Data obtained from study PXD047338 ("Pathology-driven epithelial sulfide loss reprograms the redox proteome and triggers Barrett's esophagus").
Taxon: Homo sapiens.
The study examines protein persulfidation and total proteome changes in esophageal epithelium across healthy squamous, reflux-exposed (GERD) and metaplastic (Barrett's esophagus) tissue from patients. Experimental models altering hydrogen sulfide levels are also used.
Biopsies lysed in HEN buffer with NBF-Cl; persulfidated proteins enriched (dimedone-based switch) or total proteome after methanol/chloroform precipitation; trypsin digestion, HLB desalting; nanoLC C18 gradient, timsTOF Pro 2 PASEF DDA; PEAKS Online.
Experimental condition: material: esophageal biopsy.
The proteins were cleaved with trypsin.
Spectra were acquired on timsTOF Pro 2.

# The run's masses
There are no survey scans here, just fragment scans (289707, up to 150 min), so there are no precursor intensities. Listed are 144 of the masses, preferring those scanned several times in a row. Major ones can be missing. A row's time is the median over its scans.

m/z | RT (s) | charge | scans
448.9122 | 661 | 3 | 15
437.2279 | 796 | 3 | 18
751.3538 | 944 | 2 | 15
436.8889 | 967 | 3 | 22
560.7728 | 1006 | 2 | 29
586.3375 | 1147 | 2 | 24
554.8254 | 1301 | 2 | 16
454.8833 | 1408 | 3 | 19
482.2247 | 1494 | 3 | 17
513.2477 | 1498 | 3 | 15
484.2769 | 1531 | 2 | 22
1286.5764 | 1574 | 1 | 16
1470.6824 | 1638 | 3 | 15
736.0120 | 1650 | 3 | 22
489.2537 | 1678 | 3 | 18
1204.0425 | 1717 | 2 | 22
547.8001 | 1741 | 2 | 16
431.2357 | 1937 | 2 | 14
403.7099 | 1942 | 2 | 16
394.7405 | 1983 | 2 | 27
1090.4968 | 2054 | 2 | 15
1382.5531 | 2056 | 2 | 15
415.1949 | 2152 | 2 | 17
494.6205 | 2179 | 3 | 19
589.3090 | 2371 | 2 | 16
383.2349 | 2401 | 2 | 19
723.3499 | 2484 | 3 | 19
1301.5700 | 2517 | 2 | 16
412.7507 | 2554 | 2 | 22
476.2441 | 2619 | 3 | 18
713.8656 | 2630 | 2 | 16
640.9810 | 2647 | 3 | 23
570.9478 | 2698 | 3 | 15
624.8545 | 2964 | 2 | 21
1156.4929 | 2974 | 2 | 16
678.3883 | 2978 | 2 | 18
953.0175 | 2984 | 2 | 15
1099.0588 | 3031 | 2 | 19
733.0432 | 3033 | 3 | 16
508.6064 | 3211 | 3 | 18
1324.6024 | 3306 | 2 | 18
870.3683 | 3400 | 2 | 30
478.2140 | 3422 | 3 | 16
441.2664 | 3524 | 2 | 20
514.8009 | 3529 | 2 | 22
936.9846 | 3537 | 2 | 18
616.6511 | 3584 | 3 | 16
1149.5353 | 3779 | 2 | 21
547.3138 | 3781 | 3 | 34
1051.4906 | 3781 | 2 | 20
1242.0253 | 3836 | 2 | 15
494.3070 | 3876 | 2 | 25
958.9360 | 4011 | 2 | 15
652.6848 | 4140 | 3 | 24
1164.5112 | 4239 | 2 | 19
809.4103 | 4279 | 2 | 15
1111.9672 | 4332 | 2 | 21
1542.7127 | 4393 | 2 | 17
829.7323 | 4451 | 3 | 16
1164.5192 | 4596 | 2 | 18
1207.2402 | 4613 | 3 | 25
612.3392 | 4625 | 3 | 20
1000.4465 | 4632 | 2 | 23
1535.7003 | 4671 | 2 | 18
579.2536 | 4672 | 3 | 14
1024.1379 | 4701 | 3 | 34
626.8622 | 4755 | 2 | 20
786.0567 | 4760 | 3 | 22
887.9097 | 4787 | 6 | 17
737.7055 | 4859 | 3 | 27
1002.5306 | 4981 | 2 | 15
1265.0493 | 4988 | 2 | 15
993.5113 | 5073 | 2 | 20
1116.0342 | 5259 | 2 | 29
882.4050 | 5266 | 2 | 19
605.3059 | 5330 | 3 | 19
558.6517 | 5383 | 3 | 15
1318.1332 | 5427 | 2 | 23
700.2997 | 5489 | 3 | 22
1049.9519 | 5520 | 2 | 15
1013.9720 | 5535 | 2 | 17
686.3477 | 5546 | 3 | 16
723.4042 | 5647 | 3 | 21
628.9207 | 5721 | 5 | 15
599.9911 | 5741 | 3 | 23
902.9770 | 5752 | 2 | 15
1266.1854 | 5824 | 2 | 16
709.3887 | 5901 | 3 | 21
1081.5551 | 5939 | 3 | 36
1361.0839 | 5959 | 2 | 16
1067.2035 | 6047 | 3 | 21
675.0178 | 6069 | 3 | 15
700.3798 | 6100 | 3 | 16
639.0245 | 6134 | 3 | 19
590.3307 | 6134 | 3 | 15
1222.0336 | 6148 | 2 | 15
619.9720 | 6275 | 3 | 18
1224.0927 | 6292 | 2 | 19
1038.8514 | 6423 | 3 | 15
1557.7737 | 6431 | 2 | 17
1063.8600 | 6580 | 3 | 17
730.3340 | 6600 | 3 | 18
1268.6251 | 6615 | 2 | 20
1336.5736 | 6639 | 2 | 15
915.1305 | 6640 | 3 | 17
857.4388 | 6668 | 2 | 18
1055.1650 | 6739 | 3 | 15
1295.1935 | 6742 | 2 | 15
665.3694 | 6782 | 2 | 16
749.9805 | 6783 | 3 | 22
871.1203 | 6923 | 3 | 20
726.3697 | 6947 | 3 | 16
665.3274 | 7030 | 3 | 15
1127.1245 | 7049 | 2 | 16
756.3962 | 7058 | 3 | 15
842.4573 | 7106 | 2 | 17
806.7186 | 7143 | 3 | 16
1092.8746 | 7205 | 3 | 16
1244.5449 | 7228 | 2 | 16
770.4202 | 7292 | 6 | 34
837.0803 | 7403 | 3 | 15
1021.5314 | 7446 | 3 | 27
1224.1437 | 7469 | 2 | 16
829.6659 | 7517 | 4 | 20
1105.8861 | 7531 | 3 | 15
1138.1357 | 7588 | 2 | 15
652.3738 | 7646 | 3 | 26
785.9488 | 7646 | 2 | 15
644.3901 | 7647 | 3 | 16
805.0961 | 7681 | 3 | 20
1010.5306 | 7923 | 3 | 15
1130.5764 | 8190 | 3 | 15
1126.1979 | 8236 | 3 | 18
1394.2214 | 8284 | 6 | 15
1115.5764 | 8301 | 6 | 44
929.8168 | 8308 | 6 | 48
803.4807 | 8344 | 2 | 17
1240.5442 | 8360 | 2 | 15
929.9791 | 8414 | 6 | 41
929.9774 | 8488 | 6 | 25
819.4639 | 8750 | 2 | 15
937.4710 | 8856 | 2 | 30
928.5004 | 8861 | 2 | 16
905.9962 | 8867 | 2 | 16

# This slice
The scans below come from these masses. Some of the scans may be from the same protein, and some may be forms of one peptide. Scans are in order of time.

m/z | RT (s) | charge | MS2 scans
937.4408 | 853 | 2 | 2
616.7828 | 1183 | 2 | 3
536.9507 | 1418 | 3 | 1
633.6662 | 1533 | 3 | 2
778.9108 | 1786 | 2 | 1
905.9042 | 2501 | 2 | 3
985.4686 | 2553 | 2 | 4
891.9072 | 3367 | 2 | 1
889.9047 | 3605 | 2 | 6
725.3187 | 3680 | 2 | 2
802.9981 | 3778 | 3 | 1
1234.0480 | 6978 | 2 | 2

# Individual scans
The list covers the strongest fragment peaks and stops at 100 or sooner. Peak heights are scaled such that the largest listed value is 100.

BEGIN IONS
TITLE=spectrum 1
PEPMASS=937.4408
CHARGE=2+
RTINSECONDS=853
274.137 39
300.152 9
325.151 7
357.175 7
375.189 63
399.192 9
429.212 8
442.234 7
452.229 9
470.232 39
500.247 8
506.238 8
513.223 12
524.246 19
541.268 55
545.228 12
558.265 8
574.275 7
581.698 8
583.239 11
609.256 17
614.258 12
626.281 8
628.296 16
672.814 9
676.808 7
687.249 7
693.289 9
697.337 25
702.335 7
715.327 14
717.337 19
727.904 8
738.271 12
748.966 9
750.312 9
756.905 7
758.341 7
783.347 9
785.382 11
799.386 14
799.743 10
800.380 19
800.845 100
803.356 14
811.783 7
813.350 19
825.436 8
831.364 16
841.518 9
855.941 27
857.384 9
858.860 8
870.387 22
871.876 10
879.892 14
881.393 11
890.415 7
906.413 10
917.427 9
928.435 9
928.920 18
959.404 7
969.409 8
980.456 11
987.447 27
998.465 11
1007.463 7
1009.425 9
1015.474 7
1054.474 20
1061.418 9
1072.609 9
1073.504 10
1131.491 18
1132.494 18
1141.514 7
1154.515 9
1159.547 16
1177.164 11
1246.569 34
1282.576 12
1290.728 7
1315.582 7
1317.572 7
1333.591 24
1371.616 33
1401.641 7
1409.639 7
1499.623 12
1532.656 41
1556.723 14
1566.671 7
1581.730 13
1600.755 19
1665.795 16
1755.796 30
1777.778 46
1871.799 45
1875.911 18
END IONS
Peaks accounted for:
274.137: y3 +PTG
375.189: y4 +T
574.275: y6 +AQ
702.335: y7 +Q
1015.474: y10 +QGQ
1159.547: y12 +SG
1246.569: y13 +S
1333.591: y14 +S
399.192: b4
470.232: b5 +A
541.268: b6 +A
628.296: b7 +S
715.327: b8 +S
987.447: b11 +SGQ
1371.616: b15
1600.755: b17 +QT
357.175: y4-18
870.387: y9-17
998.465: y10-17
1054.474: y11-18
1141.514: y12-18
1315.582: y14-18
452.229: b5-18
524.246: b6-17
697.337: b8-18
1154.515: b13-18
1282.576: b14-18
928.435: prec-18^2
928.920: prec-17^2
300.152: TPT internal
Likeliest peptide: AAQQAASSSGQGQQAQTPTG
ID confidence: 90%
Other contenders: n/a

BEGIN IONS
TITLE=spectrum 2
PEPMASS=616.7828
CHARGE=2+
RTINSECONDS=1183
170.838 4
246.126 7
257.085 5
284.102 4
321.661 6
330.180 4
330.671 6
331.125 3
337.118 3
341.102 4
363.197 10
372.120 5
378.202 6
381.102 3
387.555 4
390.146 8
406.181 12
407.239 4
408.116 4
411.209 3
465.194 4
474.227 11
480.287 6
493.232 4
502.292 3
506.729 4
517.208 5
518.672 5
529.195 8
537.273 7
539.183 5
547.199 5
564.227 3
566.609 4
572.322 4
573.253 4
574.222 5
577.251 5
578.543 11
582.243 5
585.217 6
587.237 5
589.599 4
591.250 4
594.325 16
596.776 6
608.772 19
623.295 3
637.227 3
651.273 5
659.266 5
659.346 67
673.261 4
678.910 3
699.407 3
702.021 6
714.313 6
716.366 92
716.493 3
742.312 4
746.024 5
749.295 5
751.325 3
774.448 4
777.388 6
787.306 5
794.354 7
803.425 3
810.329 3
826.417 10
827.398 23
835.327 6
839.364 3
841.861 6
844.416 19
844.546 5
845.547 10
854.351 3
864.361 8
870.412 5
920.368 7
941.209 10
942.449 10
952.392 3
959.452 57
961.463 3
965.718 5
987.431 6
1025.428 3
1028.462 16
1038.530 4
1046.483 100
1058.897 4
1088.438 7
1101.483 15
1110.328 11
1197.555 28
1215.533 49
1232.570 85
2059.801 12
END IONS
Peaks accounted for:
363.197: y3 +TSR
659.346: y6 +PAQ
330.180: y6^2
716.366: y7 +G
844.416: y8 +Q
959.452: y9 +D
1046.483: y10 +S
517.208: b4
574.222: b5 +G
742.312: b7 +PA
474.227: y4-17
321.661: y6-17^2
826.417: y8-18
827.398: y8-17
1028.462: y10-18
246.126: a2
714.313: a7
331.125: SDQ internal
Likeliest peptide: WSDQGPAQTSR
ID confidence: 99%
Other contenders: n/a

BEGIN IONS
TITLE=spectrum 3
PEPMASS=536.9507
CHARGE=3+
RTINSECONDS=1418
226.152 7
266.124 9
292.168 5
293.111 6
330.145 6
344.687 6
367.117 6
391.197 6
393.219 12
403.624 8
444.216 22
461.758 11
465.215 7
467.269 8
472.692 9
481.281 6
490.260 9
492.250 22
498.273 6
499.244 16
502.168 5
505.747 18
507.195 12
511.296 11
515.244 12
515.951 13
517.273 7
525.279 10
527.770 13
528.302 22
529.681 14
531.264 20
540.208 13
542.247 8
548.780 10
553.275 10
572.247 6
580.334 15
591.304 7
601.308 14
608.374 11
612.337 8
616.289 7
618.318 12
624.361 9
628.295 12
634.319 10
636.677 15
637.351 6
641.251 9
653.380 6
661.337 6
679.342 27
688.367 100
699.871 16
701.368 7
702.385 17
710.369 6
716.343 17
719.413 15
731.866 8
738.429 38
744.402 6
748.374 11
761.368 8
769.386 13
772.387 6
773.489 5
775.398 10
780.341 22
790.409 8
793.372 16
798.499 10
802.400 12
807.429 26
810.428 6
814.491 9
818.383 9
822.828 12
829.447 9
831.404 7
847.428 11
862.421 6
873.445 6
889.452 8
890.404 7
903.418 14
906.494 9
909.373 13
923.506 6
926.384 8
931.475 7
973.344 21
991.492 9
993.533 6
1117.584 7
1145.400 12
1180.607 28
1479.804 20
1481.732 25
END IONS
Peaks accounted for:
391.197: y3 +M[+15.9949]PK
591.304: y5 +SL
688.367: y6 +P
344.687: y6^2
802.400: y7 +N
1180.607: y10 +SYK
679.342: b6
807.429: b7 +K
553.275: b10^2 +NPS
731.866: b13^2 +LM[+15.9949]P
226.152: y2-18
498.273: b5-18
499.244: b5-17
661.337: b6-18
790.409: b7-17
601.308: b11-17^2
531.264: prec-17^3
Likeliest peptide: KSNVSYKNPSLM[+15.9949]PK
ID confidence: 99%
Other contenders: n/a

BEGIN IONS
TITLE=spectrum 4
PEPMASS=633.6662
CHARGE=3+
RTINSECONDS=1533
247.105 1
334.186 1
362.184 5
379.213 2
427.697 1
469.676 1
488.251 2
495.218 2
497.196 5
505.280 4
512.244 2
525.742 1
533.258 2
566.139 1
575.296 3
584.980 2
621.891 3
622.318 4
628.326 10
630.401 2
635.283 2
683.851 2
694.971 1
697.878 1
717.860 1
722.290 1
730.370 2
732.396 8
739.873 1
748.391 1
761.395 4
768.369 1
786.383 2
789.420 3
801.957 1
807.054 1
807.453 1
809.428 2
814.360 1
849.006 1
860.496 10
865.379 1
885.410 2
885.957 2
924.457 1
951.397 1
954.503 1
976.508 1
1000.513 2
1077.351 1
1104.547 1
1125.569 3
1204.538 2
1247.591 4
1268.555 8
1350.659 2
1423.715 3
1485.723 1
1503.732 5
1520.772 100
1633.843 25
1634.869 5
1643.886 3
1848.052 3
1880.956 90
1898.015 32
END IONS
Peaks accounted for:
505.280: y5
732.396: y7 +NL
860.496: y8 +K
1104.547: y10 +ED
1423.715: y12 +YR
1520.772: y13 +P
1633.843: y14 +I
885.957: y15^2 +H
379.213: b3 +QHI
924.457: b7
748.391: b12^2
488.251: y5-17
622.318: y11-17^2
1503.732: y13-17
362.184: b3-17
575.296: b9-18^2
739.873: b12-17^2
768.369: b13-17^2
Likeliest peptide: QHIPYREDKNLTGTAR
ID confidence: 99%
Other contenders: n/a

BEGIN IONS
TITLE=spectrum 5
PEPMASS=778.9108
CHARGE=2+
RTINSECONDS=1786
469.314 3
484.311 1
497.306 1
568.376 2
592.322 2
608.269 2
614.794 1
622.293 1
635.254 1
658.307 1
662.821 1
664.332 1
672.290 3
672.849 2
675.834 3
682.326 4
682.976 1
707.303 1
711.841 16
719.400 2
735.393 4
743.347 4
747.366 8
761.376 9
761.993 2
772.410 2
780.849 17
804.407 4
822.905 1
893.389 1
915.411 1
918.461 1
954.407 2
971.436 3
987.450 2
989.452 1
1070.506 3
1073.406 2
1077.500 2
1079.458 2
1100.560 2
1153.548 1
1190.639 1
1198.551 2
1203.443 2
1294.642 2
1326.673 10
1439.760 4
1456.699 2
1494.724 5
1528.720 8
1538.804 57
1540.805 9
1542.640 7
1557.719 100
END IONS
Peaks accounted for: none
Likeliest peptide: unknown

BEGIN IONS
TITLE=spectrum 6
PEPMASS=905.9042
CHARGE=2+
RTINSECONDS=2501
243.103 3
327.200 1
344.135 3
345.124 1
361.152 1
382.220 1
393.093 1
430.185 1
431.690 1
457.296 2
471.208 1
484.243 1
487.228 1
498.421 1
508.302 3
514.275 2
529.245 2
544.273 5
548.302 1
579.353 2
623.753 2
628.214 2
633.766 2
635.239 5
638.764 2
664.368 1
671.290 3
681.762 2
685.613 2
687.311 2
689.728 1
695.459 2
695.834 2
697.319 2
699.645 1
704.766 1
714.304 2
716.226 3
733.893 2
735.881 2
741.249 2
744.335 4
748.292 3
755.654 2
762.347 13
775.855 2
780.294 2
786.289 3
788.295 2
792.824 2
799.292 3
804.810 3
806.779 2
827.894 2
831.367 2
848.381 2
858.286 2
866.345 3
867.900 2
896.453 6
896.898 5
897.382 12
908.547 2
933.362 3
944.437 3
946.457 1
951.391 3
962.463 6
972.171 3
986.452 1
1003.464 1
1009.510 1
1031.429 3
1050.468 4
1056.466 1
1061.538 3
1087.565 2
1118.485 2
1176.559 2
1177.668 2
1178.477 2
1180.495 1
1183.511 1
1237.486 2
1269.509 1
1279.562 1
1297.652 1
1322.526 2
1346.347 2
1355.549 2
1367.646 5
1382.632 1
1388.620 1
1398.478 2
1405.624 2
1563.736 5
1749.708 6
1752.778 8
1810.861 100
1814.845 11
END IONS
Peaks accounted for:
762.347: y6
962.463: y8 +TV
1061.538: y9 +V
1176.559: y10 +D
1405.624: y12 +DN
635.239: b5
744.335: y6-18
933.362: b8-17
1031.429: b9-18
896.898: prec-18^2
897.382: prec-17^2
Likeliest peptide: NQYDNDVTVW[+31.9898]SPQGR
ID confidence: 40%
Other contenders: other - 60%

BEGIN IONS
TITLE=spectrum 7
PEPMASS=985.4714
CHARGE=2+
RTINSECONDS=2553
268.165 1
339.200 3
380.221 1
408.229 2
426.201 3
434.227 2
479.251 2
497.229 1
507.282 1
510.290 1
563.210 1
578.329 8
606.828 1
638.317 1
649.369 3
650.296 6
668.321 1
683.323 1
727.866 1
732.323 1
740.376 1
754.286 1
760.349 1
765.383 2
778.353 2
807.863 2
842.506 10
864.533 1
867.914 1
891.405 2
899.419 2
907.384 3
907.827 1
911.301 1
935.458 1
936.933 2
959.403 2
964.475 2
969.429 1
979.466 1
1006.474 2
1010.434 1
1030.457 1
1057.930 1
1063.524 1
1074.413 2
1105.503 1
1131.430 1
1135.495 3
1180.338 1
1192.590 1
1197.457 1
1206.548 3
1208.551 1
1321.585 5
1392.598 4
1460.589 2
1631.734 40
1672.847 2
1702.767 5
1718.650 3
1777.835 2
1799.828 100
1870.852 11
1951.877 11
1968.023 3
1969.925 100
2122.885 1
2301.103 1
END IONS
Peaks accounted for:
434.227: y4
650.296: y6 +TD
778.353: y7 +Q
907.384: y8 +E
1006.474: y9 +V
1135.495: y10 +E
1206.548: y11 +A
1321.585: y12 +D
1392.598: y13 +A
732.323: y14^2 +A
1631.734: y16 +PA
1702.767: y17 +A
1799.828: y18 +P
1870.852: y19 +A
268.165: b3 +VAP
339.200: b4 +A
578.329: b7 +PAA
649.369: b8 +A
964.475: b11 +DAE
1063.524: b12 +V
1192.590: b13 +E
760.349: y7-18
807.863: y16-17^2
891.405: y18-18^2
1969.925: prec
Likeliest peptide: VAPAPAAADAEVEQTDAESK
ID confidence: 99%
Other contenders: n/a

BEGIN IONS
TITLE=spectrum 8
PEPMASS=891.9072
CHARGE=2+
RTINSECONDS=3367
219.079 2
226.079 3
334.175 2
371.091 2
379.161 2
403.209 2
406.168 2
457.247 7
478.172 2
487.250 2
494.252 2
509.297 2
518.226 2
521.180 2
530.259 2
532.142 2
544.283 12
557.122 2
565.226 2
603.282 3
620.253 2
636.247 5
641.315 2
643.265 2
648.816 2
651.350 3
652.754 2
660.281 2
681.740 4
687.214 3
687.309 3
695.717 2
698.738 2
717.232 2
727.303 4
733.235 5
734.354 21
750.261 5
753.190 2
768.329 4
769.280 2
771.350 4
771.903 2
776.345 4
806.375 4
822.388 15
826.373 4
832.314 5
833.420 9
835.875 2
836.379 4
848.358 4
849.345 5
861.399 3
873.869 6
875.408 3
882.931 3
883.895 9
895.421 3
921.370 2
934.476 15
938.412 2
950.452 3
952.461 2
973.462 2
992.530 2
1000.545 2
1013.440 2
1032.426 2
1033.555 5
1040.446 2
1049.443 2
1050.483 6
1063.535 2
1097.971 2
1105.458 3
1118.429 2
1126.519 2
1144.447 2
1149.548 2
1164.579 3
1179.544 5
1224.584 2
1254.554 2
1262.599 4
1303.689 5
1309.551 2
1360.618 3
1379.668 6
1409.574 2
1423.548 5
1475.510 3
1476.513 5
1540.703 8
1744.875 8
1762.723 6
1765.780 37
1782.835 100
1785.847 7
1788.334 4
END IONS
Peaks accounted for:
457.247: y4
544.283: y5 +S
734.354: y6 +W[+3.9949]
833.420: y7 +V
934.476: y8 +T
1033.555: y9 +V
1262.599: y11 +ND
1540.703: y13 +YD
406.168: b3 +NQY
750.261: b6 +DND
849.345: b7 +V
1049.443: b9 +TV
1360.618: y12-17
826.373: y14-17^2
226.079: b2-17
733.235: b6-17
832.314: b7-17
1032.426: b9-17
1309.551: b11-17
Likeliest peptide: NQYDNDVTVW[+3.9949]SPQGR
ID confidence: 90%
Other contenders: n/a

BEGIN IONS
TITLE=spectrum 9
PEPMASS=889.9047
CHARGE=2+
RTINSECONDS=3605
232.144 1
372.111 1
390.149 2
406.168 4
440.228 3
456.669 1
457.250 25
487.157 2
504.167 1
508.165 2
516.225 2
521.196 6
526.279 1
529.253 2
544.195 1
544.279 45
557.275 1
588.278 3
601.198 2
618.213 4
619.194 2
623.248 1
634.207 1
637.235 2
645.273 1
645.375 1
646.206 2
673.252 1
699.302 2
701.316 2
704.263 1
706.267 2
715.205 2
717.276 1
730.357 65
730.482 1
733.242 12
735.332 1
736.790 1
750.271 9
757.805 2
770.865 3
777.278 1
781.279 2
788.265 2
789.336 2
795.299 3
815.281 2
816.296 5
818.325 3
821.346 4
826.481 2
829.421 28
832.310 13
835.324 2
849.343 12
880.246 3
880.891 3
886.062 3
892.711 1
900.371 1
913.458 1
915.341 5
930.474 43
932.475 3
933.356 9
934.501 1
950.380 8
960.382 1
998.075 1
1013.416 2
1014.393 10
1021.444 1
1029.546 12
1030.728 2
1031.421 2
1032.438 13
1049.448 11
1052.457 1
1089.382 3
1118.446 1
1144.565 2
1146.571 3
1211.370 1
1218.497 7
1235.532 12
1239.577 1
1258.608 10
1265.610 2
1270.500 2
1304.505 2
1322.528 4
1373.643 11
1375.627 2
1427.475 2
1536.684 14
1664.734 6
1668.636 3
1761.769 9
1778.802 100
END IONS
Compared with scan 8, this peptide measures about 4.00 Da lighter. The peaks in common include scan 8's b3, b6, b7, b9, y4 and y5. Shifted by that mass: scan 8's y6 to 730.357, y7 to 829.421, y8 to 930.474, y9 to 1029.546, y11 to 1258.608.
Peaks accounted for:
232.144: y2 +GR
457.250: y4 +PQ
544.279: y5 +S
730.357: y6 +W
829.421: y7 +V
930.474: y8 +T
1029.546: y9 +V
1144.565: y10 +D
1258.608: y11 +N
1373.643: y12 +D
1536.684: y13 +Y
1664.734: y14 +Q
406.168: b3 +NQY
521.196: b4 +D
750.271: b6 +ND
849.343: b7 +V
950.380: b8 +T
1049.448: b9 +V
1235.532: b10 +W
440.228: y4-17
526.279: y5-18
913.458: y8-17
504.167: b4-17
618.213: b5-17
733.242: b6-17
832.310: b7-17
933.356: b8-17
1031.421: b9-18
1032.438: b9-17
1218.497: b10-17
880.891: prec-18^2
1778.802: prec
508.165: YDND internal
Likeliest peptide: NQYDNDVTVWSPQGR
ID confidence: 99%
Other contenders: n/a

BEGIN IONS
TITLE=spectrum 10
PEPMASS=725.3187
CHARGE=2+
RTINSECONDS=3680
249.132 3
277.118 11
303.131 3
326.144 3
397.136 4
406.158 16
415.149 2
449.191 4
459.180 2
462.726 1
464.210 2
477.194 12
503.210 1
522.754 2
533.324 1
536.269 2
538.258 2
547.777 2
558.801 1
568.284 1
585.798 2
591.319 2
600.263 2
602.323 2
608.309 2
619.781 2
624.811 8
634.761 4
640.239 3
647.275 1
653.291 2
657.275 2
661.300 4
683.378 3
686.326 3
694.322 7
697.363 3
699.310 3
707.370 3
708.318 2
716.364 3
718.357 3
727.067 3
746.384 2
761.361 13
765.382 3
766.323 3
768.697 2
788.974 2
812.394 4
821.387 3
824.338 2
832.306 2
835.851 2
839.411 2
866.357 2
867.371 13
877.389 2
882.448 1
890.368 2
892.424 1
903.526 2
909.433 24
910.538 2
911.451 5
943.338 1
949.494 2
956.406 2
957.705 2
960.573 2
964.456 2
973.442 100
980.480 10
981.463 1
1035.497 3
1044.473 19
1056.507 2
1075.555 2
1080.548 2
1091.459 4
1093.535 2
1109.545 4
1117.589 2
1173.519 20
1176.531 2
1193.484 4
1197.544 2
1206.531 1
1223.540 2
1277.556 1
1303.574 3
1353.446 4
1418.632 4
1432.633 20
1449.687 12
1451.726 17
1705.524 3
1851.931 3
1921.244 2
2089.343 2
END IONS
Peaks accounted for:
761.361: y5
973.442: y7 +PD
1044.473: y8 +A
1173.519: y9 +E
277.118: b2 +FE
406.158: b3 +E
477.194: b4 +A
697.363: y5-64
812.394: y6-64
956.406: y7-17
980.480: y8-64
459.180: b4-18
Likeliest peptide: FEEAPDYM[+15.9949]YLR
ID confidence: 90%
Other contenders: n/a

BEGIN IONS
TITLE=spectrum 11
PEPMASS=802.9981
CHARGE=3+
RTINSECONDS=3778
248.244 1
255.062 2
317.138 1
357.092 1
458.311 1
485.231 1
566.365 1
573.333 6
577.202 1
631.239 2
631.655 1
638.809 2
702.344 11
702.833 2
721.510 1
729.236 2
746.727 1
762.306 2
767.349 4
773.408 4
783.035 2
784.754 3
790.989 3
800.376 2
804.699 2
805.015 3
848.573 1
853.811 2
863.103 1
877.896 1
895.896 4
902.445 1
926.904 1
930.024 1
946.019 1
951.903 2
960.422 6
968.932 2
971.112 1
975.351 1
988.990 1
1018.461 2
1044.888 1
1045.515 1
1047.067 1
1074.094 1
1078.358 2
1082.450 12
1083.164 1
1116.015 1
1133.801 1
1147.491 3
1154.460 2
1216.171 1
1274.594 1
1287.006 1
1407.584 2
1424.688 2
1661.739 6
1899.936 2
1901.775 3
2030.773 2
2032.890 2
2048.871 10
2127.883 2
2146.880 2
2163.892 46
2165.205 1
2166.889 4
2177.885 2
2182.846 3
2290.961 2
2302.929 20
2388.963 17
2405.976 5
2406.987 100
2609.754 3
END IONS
Peaks accounted for:
458.311: y4
573.333: y5 +D
773.408: y7 +AE
902.445: y8 +E
702.344: y12^2
1661.739: y14 +EE
895.896: y15^2 +E
960.422: y16^2 +E
2048.871: y17 +E
2163.892: y18 +D
1082.450: y18^2
975.351: b16^2
951.903: y16-17^2
2146.880: y18-17
2406.987: prec
Likeliest peptide: NEDEEEEEEEKDEAEDLLGR
ID confidence: 99%
Other contenders: n/a

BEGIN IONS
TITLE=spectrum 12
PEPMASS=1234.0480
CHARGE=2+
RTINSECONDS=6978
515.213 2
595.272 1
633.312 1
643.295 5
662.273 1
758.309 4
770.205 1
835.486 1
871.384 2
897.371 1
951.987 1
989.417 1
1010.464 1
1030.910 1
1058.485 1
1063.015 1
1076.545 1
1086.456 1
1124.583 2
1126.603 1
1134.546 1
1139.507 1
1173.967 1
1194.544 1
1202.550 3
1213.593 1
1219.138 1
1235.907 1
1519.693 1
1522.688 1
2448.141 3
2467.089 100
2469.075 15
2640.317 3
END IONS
Peaks accounted for:
643.295: y5
758.309: y6 +D
871.384: y7 +L
515.213: b5
662.273: b6 +F
2467.089: prec
Likeliest peptide: SPSQDFSFIEDTEILDSAM[+15.9949]YR
ID confidence: 90%
Other contenders: n/a

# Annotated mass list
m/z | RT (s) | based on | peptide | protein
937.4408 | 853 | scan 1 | AAQQAASSSGQGQQAQTPTG | CSNK1A1
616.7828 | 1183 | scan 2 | WSDQGPAQTSR | TNKS1BP1
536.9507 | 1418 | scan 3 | KSNVSYKNPSLM[+15.9949]PK | SUPT16H
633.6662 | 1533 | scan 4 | QHIPYREDKNLTGTAR | CSNK1A1
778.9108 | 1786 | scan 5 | unlabelled | -
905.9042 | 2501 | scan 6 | NQYDNDVTVW[+31.9898]SPQGR (only a guess) | PSMA1, if the peptide is right
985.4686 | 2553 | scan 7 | VAPAPAAADAEVEQTDAESK | AKAP8
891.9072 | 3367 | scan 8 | NQYDNDVTVW[+3.9949]SPQGR | PSMA1
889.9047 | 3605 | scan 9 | NQYDNDVTVWSPQGR | PSMA1
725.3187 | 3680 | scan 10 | FEEAPDYM[+15.9949]YLR | CSNK1A1
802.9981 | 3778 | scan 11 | NEDEEEEEEEKDEAEDLLGR | SUPT16H
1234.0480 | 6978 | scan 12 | SPSQDFSFIEDTEILDSAM[+15.9949]YR | TNKS1BP1

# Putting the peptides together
- Scans 1, 4 and 10: 3 peptides of Casein kinase I isoform alpha (CSNK1A1, P48729). These scans cover residues 171-186, 268-278 and 305-324 of its 337 residues.
- Scans 2 and 12: 2 peptides of 182 kDa tankyrase-1-binding protein (TNKS1BP1, Q9C0C2). These scans cover residues 1532-1542 and 1552-1572 of its 1729 residues.
- Scans 3 and 11: 2 peptides of FACT complex subunit SPT16 (SUPT16H, Q9Y5B9). These scans cover residues 434-453 and 507-520 of its 1047 residues.